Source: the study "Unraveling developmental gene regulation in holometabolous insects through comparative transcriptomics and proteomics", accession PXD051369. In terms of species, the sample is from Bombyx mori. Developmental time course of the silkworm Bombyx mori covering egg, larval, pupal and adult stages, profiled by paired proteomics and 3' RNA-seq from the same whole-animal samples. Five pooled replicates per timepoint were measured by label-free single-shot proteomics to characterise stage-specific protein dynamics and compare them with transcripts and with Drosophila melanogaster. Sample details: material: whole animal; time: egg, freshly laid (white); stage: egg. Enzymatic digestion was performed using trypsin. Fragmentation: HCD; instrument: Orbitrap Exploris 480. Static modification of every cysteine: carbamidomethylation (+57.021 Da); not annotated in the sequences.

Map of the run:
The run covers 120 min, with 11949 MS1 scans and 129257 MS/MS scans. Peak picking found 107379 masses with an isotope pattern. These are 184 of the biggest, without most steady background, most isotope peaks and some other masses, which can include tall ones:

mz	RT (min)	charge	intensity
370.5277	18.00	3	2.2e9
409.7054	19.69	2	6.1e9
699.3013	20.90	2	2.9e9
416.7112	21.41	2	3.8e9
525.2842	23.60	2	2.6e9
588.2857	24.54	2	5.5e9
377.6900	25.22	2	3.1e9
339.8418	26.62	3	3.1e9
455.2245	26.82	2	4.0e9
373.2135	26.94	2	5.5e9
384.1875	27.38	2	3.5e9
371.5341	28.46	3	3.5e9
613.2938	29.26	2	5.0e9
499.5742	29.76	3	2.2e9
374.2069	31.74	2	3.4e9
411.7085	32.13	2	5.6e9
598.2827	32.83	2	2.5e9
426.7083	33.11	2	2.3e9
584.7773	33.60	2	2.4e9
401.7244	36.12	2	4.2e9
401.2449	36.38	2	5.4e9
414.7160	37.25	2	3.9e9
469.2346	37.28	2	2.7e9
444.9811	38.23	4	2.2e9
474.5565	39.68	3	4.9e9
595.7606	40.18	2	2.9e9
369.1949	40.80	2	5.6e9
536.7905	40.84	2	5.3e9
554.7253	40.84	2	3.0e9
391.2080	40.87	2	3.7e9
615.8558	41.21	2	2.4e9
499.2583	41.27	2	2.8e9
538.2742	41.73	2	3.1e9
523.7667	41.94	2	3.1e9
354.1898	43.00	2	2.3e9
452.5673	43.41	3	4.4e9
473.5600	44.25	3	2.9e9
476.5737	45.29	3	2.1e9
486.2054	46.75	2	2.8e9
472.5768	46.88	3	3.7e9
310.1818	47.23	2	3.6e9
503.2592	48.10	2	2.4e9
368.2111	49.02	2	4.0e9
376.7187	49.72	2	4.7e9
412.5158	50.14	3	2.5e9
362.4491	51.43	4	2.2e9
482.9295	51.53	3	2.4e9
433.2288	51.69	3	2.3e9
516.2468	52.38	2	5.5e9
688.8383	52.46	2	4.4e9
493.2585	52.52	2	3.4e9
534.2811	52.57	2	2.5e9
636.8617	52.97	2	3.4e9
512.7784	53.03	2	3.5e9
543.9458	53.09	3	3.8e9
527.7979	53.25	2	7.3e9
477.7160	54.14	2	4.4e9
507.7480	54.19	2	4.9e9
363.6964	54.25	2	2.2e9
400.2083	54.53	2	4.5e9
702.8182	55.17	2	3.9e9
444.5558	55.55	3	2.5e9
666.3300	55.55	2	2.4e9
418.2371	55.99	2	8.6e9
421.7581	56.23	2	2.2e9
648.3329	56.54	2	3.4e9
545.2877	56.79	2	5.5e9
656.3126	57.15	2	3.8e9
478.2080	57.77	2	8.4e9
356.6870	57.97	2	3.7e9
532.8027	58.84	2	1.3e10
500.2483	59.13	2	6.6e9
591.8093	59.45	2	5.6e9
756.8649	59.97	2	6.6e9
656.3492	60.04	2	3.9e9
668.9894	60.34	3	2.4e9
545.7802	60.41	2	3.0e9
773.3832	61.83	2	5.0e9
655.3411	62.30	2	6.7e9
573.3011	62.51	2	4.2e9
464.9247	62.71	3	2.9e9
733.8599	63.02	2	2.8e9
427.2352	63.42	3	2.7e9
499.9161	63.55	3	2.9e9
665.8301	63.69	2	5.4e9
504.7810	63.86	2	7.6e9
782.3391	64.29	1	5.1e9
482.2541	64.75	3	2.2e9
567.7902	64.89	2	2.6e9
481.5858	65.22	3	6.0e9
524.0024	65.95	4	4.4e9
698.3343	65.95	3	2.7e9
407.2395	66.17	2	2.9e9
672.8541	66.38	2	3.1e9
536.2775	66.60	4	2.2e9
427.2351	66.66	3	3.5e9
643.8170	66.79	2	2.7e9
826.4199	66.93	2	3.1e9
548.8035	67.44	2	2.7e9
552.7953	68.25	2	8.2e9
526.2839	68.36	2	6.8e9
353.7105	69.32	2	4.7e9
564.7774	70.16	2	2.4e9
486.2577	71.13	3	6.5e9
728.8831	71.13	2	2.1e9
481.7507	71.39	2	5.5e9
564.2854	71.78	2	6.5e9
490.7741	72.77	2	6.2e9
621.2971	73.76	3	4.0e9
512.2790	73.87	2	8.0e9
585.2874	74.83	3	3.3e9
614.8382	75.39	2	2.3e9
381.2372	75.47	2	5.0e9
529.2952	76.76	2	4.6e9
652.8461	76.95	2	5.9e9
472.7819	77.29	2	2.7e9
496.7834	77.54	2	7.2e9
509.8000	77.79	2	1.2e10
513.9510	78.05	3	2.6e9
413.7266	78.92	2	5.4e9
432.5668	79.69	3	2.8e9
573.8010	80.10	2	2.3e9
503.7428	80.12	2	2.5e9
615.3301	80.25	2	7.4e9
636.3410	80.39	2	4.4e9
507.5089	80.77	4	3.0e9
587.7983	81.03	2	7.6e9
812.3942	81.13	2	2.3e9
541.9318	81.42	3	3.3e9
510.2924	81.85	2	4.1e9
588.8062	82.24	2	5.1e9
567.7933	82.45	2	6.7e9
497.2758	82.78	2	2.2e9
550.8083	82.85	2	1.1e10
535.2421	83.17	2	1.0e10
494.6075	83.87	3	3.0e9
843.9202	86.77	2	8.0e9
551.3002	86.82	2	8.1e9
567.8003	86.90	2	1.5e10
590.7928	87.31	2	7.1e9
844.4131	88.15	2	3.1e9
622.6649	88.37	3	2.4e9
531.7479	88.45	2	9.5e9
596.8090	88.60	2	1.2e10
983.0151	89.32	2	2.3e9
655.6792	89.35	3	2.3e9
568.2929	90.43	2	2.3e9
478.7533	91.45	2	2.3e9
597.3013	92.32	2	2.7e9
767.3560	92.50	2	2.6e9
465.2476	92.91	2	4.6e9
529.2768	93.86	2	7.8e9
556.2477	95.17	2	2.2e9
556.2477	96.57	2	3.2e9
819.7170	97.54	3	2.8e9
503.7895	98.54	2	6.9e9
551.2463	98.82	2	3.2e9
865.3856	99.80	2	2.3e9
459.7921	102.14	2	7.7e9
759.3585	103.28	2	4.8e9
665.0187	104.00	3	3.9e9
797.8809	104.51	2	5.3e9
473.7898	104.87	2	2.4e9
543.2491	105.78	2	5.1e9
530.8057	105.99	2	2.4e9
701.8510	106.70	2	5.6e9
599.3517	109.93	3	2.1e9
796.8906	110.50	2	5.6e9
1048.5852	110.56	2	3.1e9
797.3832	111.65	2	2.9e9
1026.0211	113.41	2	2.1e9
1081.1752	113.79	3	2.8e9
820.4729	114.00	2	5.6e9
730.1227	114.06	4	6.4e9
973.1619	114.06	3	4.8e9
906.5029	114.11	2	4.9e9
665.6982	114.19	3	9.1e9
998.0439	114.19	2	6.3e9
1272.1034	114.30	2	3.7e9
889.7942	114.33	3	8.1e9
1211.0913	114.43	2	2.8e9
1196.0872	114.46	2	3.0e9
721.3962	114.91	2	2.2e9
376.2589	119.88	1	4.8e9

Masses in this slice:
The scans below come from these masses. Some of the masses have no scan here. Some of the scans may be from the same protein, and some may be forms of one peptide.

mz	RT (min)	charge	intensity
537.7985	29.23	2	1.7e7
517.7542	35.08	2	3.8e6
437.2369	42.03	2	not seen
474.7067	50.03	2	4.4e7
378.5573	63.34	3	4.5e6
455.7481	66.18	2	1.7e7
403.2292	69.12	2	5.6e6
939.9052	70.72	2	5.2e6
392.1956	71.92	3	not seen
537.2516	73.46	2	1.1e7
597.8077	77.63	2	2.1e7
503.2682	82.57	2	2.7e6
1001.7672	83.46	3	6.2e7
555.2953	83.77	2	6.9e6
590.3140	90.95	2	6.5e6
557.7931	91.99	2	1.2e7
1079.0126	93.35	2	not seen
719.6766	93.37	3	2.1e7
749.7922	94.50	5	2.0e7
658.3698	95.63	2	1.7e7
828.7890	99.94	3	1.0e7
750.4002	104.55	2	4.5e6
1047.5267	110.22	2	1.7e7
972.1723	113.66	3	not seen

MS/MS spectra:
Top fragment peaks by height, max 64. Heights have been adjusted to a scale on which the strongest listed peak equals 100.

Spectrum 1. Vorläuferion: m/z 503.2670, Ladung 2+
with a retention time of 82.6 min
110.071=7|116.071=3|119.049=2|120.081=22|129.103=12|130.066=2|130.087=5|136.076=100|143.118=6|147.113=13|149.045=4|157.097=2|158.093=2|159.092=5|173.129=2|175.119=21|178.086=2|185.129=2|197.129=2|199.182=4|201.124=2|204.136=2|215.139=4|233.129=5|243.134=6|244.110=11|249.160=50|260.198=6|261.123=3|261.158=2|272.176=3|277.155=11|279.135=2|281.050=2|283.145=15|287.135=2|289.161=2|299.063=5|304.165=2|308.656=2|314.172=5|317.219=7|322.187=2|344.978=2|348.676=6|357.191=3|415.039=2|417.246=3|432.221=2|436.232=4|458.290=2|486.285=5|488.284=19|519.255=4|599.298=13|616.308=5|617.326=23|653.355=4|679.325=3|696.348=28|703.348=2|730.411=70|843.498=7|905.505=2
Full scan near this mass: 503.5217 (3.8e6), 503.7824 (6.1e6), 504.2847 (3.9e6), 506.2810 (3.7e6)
Ranked matches: none found
Seems to contain ions of: YILEALER/2 at m/z 503.78, with y1 175.119, b2 277.155, y3 417.246, y4 488.284, y5 617.326, y6 730.411, y7 843.498

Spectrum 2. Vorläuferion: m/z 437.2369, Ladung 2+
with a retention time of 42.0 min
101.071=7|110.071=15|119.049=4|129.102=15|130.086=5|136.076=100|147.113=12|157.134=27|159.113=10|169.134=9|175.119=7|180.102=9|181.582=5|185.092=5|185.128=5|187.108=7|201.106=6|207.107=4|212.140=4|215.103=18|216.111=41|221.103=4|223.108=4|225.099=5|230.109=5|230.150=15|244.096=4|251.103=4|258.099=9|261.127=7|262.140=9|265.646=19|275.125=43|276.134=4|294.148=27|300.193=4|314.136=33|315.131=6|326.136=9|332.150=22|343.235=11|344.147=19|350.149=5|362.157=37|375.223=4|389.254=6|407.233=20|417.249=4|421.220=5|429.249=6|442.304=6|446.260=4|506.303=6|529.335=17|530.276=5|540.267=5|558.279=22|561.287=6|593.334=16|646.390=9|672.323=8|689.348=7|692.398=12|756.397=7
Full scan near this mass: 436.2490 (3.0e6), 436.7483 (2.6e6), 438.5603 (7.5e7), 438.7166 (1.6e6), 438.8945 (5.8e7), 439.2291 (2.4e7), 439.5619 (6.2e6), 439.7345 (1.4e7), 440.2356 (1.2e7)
Ranked matches:
  ALQDAIDK 0.90
Peak annotations:
101.071	immonium Q
129.102	y1-H2O
130.086	y1-NH3
147.113	y1
157.134	a2
185.128	b2
262.140	y2
375.223	y3
446.260	y4
561.287	y5
672.323	y6-NH3
689.348	y6

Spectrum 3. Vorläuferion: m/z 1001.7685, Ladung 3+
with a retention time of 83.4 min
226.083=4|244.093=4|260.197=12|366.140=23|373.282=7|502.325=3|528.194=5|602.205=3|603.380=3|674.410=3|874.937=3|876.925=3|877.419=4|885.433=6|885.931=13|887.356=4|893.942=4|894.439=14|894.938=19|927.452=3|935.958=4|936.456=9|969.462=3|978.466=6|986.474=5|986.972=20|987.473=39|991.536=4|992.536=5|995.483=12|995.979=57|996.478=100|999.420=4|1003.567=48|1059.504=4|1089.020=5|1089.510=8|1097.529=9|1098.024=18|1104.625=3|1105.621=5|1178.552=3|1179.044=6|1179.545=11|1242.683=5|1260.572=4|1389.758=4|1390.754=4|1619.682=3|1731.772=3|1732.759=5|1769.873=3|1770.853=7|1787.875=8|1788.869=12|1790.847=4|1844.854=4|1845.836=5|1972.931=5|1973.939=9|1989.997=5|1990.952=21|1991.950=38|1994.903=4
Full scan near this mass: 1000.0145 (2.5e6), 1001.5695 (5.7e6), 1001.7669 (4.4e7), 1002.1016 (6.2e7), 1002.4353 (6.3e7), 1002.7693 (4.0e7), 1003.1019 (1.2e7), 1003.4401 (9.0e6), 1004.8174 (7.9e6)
Ranked matches: not identified

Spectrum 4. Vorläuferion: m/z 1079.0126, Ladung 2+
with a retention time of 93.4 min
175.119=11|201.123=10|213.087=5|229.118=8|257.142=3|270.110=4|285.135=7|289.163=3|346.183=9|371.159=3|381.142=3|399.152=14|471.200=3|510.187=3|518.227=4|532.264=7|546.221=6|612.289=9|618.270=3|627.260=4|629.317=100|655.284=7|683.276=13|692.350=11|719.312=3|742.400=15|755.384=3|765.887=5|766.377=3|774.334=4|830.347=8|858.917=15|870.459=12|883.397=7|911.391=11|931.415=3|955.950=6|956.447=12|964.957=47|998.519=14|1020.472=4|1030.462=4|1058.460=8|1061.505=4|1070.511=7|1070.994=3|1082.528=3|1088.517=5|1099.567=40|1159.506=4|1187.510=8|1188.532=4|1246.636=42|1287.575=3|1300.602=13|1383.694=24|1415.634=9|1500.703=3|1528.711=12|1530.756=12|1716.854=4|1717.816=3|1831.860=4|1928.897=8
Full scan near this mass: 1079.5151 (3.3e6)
Ranked matches:
  VEPDGEFHFTQQIPWGNR 0.75
Peak annotations:
175.119	y1
201.123	a2
213.087	int. PD
229.118	b2
257.142	int. FH-CO
270.110	int. PDG
285.135	int. FH
289.163	y2
346.183	y3
399.152	int. EPDG
471.200	int. GEFH
532.264	y4
546.221	int. PDGEF
612.289	y5-NH3
627.260	b6
629.317	y5
683.276	int. PDGEFH
692.350	y11 2+
742.400	y6
765.887	y12 2+
774.334	b7
858.917	y14 2+
870.459	y7
883.397	a8
911.391	b8
955.950	y16-H2O 2+
956.447	y16-NH3 2+
964.957	y16 2+
998.519	y8
1020.472	y17-H2O 2+
1030.462	a9
1058.460	b9
1099.567	y9
1159.506	b10
1246.636	y10
1287.575	b11
1383.694	y11
1415.634	b12
1528.711	b13
1530.756	y12
1831.860	y15
1928.897	y16

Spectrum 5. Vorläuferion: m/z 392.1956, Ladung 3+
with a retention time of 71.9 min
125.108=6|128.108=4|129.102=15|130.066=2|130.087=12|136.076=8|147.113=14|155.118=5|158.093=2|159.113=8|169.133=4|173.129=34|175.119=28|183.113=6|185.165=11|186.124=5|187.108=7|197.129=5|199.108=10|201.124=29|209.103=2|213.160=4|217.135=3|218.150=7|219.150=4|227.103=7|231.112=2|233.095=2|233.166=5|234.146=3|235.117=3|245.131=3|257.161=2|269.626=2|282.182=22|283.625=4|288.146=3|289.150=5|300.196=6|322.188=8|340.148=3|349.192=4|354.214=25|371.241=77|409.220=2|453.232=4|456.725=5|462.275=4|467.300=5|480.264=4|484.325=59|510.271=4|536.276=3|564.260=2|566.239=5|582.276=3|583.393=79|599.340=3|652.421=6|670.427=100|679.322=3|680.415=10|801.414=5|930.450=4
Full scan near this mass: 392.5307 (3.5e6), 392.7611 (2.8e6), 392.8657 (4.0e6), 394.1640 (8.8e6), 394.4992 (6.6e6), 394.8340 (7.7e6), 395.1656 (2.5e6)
Ranked matches:
  FPEMAHLMAK 0.90
Peak annotations:
129.102	y1-H2O
130.087	y1-NH3
147.113	y1
201.124	y2-NH3
217.135	a2
218.150	y2
245.131	b2
349.192	y3
456.725	y8-H2O 2+
462.275	y4
599.340	y5
801.414	y7
930.450	y8
Probable co-eluting peptide: LSVLPVR/2 at m/z 392.26, with y1 175.119, y3 371.241, y4 484.325, y5 583.393, y6 670.427

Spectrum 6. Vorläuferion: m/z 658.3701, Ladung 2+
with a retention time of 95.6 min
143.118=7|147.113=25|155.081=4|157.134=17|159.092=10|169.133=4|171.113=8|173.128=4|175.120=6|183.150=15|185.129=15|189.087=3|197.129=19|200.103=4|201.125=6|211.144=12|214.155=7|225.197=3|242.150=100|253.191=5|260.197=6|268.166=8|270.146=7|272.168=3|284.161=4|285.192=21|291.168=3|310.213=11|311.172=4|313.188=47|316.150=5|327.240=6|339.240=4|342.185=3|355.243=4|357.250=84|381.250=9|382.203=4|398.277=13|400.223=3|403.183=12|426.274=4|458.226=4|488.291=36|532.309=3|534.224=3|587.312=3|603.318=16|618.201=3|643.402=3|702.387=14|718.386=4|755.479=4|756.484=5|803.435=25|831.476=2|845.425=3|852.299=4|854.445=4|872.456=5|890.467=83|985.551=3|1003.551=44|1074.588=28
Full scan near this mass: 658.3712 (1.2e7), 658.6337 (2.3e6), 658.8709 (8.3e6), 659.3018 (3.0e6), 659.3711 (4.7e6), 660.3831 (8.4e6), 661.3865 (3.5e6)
Ranked matches:
  AGLALSTVDMPIK 0.99
Peak annotations:
143.118	int. GL-CO
147.113	y1
157.134	int. LA-CO
171.113	int. GL
173.128	int. LS-CO
183.150	int. PI-CO
185.129	int. LA
189.087	int. ST
201.125	int. LS
211.144	int. PI
214.155	a3
242.150	b3
260.197	y2
285.192	a4
313.188	b4
316.150	int. TVD
339.240	y3-H2O
342.185	int. MPI
357.250	y3
398.277	a5
403.183	int. STVD
426.274	b5
488.291	y4
603.318	y5
702.387	y6
803.435	y7
872.456	y8-H2O
890.467	y8
1003.551	y9
1074.588	y10

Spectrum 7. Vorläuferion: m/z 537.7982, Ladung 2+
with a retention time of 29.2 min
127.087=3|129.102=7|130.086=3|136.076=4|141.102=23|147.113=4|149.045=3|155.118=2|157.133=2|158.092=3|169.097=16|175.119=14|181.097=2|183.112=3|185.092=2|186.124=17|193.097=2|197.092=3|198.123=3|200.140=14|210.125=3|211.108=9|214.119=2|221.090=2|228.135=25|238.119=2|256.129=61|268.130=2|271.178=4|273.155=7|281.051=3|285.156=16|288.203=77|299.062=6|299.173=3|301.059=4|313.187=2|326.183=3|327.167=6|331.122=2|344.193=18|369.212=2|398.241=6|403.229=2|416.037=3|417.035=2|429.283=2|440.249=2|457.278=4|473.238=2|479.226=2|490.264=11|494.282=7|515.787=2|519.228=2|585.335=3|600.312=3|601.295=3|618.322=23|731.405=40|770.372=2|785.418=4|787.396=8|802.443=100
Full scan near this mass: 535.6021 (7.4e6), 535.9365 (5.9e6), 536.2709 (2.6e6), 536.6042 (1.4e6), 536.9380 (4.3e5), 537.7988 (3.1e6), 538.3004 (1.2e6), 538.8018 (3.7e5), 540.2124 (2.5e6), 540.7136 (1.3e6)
Ranked matches: unknown

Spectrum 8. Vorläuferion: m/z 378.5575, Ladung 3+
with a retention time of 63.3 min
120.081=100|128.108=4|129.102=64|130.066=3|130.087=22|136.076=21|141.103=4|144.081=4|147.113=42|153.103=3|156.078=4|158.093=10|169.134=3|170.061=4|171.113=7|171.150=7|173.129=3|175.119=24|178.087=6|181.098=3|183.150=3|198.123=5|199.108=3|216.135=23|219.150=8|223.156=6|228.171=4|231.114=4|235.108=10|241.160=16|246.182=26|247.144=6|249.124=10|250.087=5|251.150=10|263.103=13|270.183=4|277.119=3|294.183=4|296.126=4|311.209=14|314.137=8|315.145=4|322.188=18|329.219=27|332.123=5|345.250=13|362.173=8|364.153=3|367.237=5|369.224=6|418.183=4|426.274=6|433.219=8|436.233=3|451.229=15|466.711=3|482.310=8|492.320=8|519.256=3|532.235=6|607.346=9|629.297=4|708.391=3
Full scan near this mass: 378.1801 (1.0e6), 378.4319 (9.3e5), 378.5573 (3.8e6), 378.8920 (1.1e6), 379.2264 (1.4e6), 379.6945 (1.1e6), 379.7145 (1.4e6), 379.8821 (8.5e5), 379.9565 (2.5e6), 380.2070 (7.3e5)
Ranked matches:
  SKIPTDFVVK 0.75
Peak annotations:
120.081	immonium F
129.102	y1-H2O
130.087	y1-NH3
147.113	y1
173.129	y3 2+
198.123	b2-H2O
199.108	b2-NH3
216.135	b2
219.150	int. FV-CO
228.171	y2-H2O
235.108	int. DF-CO
246.182	y2
247.144	int. FV
263.103	int. DF
296.126	int. PTD-H2O
311.209	b3-H2O
314.137	int. PTD
329.219	b3
345.250	y3
362.173	int. DFV
364.153	int. TDF
426.274	b4
436.233	b8-NH3 2+
492.320	y4
607.346	y5
708.391	y6

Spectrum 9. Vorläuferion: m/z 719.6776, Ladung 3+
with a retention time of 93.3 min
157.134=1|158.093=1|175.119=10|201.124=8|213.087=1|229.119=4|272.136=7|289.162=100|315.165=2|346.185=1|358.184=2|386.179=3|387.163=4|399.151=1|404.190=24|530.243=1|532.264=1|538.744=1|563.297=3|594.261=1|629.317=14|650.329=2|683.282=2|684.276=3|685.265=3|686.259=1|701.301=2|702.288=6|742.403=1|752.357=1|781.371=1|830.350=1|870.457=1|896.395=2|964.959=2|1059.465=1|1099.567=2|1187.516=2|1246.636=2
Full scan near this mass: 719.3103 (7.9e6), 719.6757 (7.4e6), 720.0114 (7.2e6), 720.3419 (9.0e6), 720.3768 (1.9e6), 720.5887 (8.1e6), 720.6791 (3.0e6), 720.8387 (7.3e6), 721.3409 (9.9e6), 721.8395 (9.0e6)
Ranked matches:
  VEPDGEFHFTQQIPWGNR 0.75
Peak annotations:
158.093	y1-NH3
175.119	y1
201.124	a2
213.087	int. PD
229.119	b2
272.136	y2-NH3
289.162	y2
315.165	y5 2+
346.185	y3
399.151	int. EPDG
532.264	y4
629.317	y5
683.282	int. PDGEFH
742.403	y6
870.457	y7
964.959	y16 2+
1099.567	y9
1246.636	y10

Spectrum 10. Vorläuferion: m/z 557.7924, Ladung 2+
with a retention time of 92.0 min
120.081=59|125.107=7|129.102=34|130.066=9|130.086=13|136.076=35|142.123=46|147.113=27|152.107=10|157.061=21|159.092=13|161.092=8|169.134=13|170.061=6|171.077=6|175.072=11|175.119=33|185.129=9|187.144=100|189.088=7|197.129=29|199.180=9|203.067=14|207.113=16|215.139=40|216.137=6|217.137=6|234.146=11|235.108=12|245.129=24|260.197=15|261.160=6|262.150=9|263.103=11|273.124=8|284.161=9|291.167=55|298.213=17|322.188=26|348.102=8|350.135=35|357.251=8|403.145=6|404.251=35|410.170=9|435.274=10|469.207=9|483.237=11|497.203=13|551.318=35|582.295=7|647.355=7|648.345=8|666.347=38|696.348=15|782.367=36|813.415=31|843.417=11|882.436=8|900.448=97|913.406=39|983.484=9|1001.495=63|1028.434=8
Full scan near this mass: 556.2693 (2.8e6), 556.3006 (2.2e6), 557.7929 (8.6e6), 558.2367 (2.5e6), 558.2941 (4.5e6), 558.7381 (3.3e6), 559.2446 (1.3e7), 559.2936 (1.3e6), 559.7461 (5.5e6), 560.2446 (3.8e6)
Ranked matches:
  ITSFDFLGSK 0.99
Peak annotations:
120.081	immonium F
129.102	y1-H2O
130.086	y1-NH3
147.113	y1
161.092	int. TS-CO
171.077	int. TS-H2O
187.144	a2
189.088	int. TS
197.129	b2-H2O
207.113	int. SF-CO
215.139	b2
216.137	y2-H2O
234.146	y2
235.108	int. SF
261.160	int. FL
263.103	int. FD
284.161	b3-H2O
291.167	y3
350.135	int. SFD
404.251	y4
410.170	int. FDF
497.203	int. SFDF
551.318	y5
666.347	y6
813.415	y7
882.436	y8-H2O
900.448	y8
983.484	y9-H2O
1001.495	y9

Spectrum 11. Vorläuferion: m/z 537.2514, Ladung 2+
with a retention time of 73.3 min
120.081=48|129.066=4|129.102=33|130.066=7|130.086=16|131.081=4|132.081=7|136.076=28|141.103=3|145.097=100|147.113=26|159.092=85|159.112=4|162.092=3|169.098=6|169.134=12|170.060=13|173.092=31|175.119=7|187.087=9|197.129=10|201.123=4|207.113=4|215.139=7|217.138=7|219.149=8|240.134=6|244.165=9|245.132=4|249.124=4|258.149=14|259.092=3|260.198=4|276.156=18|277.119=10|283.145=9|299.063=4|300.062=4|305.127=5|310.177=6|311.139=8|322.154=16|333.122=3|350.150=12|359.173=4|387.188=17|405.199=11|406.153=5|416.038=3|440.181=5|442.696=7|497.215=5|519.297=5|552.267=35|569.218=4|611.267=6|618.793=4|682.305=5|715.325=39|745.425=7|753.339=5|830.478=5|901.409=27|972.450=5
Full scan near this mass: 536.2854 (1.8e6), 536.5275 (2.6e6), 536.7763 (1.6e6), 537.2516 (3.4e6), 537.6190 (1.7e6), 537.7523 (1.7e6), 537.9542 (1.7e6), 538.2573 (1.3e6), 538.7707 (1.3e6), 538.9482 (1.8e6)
Ranked matches:
  TAWYFEEK 0.99
Peak annotations:
120.081	immonium F
129.102	y1-H2O
130.086	y1-NH3
136.076	immonium Y
145.097	a2
147.113	y1
159.092	immonium W
173.092	b2
249.124	int. FE-CO
259.092	int. EE
276.156	y2
277.119	int. FE
283.145	int. YF-CO
311.139	int. YF
322.154	int. WY-CO
350.150	int. WY
359.173	b3
387.188	y3-H2O
405.199	y3
440.181	int. YFE
442.696	y6-NH3 2+
552.267	y4
715.325	y5
901.409	y6
972.450	y7

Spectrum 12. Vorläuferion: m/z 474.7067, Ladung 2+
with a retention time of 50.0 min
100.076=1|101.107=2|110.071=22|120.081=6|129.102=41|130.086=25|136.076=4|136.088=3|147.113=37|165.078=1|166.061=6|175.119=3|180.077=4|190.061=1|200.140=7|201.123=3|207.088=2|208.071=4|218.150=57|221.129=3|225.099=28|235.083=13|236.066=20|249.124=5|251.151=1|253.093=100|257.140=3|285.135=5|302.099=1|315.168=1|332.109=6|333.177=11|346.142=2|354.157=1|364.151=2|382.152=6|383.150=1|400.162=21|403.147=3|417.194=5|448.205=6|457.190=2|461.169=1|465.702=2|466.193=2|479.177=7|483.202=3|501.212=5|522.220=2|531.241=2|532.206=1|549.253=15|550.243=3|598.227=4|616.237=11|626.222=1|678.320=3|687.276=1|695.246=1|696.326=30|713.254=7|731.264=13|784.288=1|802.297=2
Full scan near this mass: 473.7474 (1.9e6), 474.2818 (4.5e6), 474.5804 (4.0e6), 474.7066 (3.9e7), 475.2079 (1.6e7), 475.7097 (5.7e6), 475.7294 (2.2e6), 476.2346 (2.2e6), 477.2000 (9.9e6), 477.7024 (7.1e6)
Ranked matches: no reliable match

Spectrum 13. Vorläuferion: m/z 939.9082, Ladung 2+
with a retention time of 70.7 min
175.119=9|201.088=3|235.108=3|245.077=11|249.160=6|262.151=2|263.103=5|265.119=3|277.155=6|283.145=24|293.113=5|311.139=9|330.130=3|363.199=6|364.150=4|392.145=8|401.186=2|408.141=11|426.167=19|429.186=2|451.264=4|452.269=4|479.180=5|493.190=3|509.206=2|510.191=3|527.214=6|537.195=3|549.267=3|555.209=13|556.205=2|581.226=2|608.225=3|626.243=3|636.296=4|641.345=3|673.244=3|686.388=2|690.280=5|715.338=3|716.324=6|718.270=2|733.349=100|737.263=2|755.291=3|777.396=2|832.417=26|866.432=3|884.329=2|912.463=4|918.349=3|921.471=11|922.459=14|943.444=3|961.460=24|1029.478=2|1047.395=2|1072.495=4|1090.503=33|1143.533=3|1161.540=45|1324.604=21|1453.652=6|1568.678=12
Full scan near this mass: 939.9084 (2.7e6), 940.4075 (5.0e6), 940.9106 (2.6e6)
Ranked matches:
  YFDEYAEEVPSGETSR 0.99
Peak annotations:
175.119	y1
201.088	int. AE
235.108	int. YA
245.077	int. DE
262.151	y2
263.103	int. FD
265.119	int. EY-CO
283.145	a2
293.113	int. EY
311.139	b2
330.130	int. AEE
363.199	y3
364.150	int. EYA
392.145	int. FDE
408.141	int. DEY
426.167	b3
479.180	int. DEYA
493.190	int. EYAE
527.214	a4
537.195	b4-H2O
549.267	y5
555.209	b4
636.296	y6
690.280	a5
715.338	y7-H2O
716.324	y7-NH3
718.270	b5
733.349	y7
832.417	y8
918.349	b7
943.444	y9-H2O
961.460	y9
1047.395	b8
1072.495	y10-H2O
1090.503	y10
1143.533	y11-H2O
1161.540	y11
1324.604	y12
1453.652	y13
1568.678	y14

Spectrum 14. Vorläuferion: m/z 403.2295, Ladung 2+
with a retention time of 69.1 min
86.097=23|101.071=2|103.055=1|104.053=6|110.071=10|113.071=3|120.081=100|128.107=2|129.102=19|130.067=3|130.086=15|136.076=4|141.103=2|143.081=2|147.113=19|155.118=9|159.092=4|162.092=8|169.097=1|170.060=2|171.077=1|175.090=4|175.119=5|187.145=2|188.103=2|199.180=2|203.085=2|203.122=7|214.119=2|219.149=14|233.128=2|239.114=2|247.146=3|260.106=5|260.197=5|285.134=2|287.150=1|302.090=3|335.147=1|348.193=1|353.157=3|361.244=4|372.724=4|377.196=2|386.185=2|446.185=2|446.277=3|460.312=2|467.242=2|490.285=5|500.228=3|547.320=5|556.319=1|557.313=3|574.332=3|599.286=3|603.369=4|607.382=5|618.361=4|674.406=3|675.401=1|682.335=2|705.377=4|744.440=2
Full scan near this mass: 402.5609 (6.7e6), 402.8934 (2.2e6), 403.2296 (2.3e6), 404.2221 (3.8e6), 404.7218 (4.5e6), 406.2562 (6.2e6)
Ranked matches:
  MAELTLK 0.80
Peak annotations:
86.097	immonium L/I
104.053	immonium M
129.102	y1-H2O
130.086	y1-NH3
147.113	y1
175.090	a2
203.085	b2
260.197	y2
361.244	y3
603.369	y5
674.406	y6

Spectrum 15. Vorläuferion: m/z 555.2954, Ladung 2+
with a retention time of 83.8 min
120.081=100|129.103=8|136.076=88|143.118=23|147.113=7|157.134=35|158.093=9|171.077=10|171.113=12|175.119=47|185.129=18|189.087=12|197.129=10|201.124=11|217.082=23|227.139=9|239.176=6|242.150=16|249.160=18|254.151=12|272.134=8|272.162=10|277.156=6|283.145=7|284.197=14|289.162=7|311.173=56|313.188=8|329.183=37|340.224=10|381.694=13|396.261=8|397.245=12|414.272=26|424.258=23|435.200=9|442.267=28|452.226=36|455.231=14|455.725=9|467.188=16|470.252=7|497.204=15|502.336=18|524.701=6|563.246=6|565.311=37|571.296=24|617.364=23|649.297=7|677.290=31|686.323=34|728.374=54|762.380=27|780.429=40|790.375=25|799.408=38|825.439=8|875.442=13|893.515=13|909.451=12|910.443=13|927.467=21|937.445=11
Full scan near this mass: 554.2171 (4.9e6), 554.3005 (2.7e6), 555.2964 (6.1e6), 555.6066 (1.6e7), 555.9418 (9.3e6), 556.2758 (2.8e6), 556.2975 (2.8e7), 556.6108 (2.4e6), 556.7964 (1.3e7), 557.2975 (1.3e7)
Ranked matches:
  TDIYDITIR 0.99
Peak annotations:
136.076	immonium Y
158.093	y1-NH3
175.119	y1
189.087	a2
217.082	b2
502.336	y4
617.364	y5
780.429	y6
893.515	y7

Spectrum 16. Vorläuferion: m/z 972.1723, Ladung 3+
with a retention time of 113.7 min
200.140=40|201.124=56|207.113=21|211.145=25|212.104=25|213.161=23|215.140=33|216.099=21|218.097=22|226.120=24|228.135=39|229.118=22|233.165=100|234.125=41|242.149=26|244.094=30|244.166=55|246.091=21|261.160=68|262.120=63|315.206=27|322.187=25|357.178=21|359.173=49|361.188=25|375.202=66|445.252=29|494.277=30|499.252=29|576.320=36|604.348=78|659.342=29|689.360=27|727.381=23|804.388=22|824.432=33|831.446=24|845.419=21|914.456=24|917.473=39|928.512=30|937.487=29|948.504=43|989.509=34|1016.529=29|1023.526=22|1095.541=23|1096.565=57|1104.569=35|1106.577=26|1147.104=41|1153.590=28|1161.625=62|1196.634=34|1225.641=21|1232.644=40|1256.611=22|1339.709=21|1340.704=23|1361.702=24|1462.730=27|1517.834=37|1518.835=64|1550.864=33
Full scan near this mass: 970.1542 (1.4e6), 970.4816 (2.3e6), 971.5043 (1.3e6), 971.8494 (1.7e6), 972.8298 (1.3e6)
Ranked matches:
  ALQDAIDKIQENITEAGGVFNIQMAPK 0.90
Peak annotations:
244.166	y2
315.206	y3
499.252	b5
845.419	y16 2+
948.504	y8
1104.569	y10
1161.625	y11
1225.641	b11
1232.644	y12
1339.709	b12
1340.704	b12 isotope
1361.702	y13
1462.730	y14

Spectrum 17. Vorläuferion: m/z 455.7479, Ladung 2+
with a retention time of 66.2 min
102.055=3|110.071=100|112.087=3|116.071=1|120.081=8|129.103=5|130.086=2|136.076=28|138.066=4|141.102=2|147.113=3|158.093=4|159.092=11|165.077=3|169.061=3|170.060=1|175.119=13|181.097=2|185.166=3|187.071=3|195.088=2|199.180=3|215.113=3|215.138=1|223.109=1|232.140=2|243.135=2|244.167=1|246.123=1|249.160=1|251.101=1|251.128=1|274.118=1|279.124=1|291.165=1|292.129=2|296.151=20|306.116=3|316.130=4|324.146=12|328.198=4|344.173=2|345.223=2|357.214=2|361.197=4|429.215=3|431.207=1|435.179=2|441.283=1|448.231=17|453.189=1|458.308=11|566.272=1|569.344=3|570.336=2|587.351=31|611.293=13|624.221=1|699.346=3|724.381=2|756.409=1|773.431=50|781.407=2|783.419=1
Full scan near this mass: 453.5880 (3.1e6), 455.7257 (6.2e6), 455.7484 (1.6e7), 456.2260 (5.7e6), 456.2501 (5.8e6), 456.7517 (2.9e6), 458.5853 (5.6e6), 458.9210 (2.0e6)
Ranked matches:
  HWELLGR 0.99
Peak annotations:
102.055	immonium E
110.071	immonium H
112.087	immonium R-NH3
158.093	y1-NH3
159.092	immonium W
175.119	y1
215.113	y2-NH3
215.138	int. EL-CO
232.140	y2
243.135	int. EL
296.151	a2
316.130	int. WE
324.146	b2
328.198	y3-NH3
345.223	y3
429.215	int. WEL
435.179	b3-H2O
441.283	y4-NH3
453.189	b3
458.308	y4
566.272	b4
569.344	y5-H2O
587.351	y5
756.409	y6-NH3
773.431	y6

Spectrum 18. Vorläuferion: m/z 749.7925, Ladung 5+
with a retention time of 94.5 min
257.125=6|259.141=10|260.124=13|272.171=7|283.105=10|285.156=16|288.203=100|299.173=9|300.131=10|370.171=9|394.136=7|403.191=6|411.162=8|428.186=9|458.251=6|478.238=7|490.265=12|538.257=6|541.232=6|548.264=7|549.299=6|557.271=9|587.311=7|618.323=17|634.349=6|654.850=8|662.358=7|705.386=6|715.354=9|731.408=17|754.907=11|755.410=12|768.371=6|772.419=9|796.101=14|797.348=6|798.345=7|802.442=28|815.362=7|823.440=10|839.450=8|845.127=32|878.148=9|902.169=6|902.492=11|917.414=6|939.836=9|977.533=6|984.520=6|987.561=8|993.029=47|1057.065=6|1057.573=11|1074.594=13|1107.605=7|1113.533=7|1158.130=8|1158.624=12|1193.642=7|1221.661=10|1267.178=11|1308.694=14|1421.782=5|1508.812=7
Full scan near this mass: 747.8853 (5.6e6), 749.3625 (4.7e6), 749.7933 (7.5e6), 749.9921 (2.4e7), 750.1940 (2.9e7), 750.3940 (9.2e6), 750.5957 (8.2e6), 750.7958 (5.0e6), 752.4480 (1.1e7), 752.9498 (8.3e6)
Ranked matches: no confident match

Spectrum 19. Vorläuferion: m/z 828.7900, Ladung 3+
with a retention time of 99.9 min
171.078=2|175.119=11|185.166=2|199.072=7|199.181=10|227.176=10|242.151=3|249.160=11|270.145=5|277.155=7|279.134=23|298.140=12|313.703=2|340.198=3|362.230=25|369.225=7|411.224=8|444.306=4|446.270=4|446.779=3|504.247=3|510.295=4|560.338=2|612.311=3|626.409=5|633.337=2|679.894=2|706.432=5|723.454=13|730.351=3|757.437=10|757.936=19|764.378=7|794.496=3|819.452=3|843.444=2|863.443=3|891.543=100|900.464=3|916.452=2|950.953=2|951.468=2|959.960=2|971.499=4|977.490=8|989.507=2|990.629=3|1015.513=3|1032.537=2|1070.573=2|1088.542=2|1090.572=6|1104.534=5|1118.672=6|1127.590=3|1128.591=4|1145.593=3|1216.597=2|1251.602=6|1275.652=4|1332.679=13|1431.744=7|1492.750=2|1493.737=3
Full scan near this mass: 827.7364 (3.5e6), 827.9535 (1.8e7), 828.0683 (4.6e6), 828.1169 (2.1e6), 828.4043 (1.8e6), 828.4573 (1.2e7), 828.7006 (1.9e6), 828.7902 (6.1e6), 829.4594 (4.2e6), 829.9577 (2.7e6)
Ranked matches: unidentified
Seems to contain ions of: LLVGGQLNVYMTPPR/2 at m/z 829.46, with y1 175.119, b2 227.176, y3 369.225, y6 764.378, y7 863.443, y8 977.490, y9 1090.572, y11 1275.652, y12 1332.679, y13 1431.744

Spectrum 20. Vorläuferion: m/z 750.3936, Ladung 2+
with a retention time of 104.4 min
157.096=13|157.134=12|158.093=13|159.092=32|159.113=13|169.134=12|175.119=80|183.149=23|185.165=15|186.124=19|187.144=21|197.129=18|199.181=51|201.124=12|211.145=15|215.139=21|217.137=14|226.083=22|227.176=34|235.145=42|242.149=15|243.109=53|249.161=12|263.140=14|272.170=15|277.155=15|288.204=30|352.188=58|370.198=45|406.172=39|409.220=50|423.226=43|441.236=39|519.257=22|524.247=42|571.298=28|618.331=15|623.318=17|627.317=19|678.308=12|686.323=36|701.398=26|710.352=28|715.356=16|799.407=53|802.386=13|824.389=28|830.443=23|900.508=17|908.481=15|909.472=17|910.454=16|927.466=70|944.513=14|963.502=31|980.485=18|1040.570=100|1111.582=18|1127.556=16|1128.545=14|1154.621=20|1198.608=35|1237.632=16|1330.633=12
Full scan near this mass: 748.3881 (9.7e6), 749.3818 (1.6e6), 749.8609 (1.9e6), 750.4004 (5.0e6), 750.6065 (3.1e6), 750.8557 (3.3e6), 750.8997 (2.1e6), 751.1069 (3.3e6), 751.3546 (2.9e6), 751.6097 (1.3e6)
Ranked matches:
  ITMNPLEGIQDLR 0.90
Peak annotations:
158.093	y1-NH3
175.119	y1
187.144	a2
197.129	b2-H2O
215.139	b2
288.204	y2
701.398	y6
799.407	b7
830.443	y7
1040.570	y9
1154.621	y10

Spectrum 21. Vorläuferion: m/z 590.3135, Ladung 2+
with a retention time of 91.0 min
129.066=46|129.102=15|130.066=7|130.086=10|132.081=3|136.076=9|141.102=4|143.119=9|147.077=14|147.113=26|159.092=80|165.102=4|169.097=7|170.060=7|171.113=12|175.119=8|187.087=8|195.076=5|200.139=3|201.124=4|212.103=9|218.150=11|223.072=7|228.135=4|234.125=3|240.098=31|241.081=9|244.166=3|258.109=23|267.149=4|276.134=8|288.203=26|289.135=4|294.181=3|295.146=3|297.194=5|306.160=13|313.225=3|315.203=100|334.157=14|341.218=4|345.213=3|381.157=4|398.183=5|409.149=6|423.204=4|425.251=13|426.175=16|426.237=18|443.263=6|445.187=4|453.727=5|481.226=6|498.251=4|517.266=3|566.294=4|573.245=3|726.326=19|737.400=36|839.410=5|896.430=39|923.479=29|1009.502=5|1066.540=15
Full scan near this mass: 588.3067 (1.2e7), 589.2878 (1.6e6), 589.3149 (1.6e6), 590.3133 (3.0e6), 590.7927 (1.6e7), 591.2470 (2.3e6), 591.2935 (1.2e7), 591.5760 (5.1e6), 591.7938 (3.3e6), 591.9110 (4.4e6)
Ranked matches:
  IGIGICYDLR 0.99
Peak annotations:
136.076	immonium Y
143.119	a2
171.113	b2
175.119	y1
288.203	y2
313.225	a4
341.218	b4
566.294	y4
726.326	y5
839.410	y6
896.430	y7
1066.540	y9
Probable co-eluting peptide: EQWFFQPAK/2 at m/z 590.79, with y1 147.113, y2 218.150, b2 258.109, y3 315.203, y4 443.263, y6 737.400, y7 923.479

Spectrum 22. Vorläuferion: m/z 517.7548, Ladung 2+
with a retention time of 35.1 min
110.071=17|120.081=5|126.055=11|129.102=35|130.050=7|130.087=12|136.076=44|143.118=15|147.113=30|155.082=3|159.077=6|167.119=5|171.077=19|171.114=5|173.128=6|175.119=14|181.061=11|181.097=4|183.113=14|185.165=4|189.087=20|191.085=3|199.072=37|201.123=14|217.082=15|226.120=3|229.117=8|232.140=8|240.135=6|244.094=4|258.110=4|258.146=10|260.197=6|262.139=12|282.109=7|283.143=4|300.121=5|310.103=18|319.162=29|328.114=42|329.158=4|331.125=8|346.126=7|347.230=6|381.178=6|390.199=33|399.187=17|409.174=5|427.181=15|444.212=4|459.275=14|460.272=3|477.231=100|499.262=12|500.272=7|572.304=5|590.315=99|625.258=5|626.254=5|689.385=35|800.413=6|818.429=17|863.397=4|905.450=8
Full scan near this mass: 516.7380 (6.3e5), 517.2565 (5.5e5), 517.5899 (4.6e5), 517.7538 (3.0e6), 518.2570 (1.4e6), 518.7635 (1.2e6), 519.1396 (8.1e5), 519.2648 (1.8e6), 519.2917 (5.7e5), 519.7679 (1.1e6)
Ranked matches:
  ESEVLSAGDK 0.99
Peak annotations:
129.102	y1-H2O
130.087	y1-NH3
147.113	y1
159.077	int. SA
173.128	int. LS-CO
183.113	int. LS-H2O
189.087	a2
199.072	b2-H2O
201.123	int. LS
217.082	b2
229.117	int. EV
244.094	int. AGD
262.139	y2
319.162	y3
328.114	b3-H2O
331.125	int. SAGD
346.126	b3
390.199	y4
427.181	b4-H2O
477.231	y5
572.304	y6-H2O
590.315	y6
689.385	y7
800.413	y8-H2O
818.429	y8
905.450	y9

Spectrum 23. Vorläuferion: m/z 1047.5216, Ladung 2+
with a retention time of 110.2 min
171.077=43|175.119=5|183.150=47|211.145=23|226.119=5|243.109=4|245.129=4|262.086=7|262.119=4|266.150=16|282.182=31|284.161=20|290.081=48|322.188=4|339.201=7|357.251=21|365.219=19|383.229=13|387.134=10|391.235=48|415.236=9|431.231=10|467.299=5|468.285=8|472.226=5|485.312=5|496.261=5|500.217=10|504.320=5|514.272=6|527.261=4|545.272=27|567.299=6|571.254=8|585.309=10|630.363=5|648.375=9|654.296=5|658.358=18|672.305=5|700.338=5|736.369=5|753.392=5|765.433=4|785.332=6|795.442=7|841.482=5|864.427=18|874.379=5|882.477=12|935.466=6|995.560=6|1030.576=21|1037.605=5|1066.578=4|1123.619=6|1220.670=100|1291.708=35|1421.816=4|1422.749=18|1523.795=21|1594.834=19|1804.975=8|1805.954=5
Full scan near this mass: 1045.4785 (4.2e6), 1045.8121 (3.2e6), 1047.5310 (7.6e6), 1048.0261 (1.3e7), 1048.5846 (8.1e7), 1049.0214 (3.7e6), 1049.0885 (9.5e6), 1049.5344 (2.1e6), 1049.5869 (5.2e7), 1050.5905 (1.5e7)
Ranked matches: no confident match

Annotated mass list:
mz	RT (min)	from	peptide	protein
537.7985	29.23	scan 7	unknown	-
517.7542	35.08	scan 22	ESEVLSAGDK	omega-amidase (A0A8R2ASI7)
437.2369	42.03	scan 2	ALQDAIDK	Eukaryotic translation initiation factor 2 subunit 1 (Q4TTE0)
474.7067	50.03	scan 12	unknown	-
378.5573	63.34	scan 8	SKIPTDFVVK (uncertain)	-
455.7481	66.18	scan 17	HWELLGR	omega-amidase (A0A8R2ASI7)
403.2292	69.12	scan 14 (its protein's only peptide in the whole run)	MAELTLK (uncertain)	Protein kinase domain-containing protein (A0A8R2C857), if the peptide is right (rests on one peptide)
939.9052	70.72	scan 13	YFDEYAEEVPSGETSR	omega-amidase (A0A8R2ASI7)
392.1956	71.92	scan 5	FPEMAHLMAK	omega-amidase (A0A8R2ASI7)
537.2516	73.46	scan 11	TAWYFEEK	Eukaryotic translation initiation factor 2 subunit 1 (Q4TTE0)
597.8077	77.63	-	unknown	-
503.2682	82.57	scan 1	unknown	-
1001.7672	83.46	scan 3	unknown	-
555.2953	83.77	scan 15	TDIYDITIR	omega-amidase (A0A8R2ASI7)
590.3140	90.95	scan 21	IGIGICYDLR	omega-amidase (A0A8R2ASI7)
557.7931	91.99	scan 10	ITSFDFLGSK	omega-amidase (A0A8R2ASI7)
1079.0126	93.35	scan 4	VEPDGEFHFTQQIPWGNR (uncertain)	-
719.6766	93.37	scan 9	VEPDGEFHFTQQIPWGNR (uncertain)	-
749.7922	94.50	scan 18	unknown	-
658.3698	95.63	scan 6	AGLALSTVDMPIK	Eukaryotic translation initiation factor 2 subunit 1 (Q4TTE0)
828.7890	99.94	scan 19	unknown	-
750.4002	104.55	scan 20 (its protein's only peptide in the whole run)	ITMNPLEGIQDLR	BmSuc1 (rests on one peptide)
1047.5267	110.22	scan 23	unknown	-
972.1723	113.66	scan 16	ALQDAIDKIQENITEAGGVFNIQMAPK	Eukaryotic translation initiation factor 2 subunit 1 (Q4TTE0)

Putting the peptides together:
- Scans 2, 6, 11 and 16: 4 peptides of Eukaryotic translation initiation factor 2 subunit 1 (693063, Q4TTE0). These scans cover residues 133-140, 212-224 and 248-274 of its 332 residues.
- Scans 5, 10, 13, 15, 17, 21 and 22: 7 peptides of omega-amidase (101736797, A0A8R2ASI7). These scans cover residues 71-86, 147-186, 206-212 and 285-293 of its 294 residues.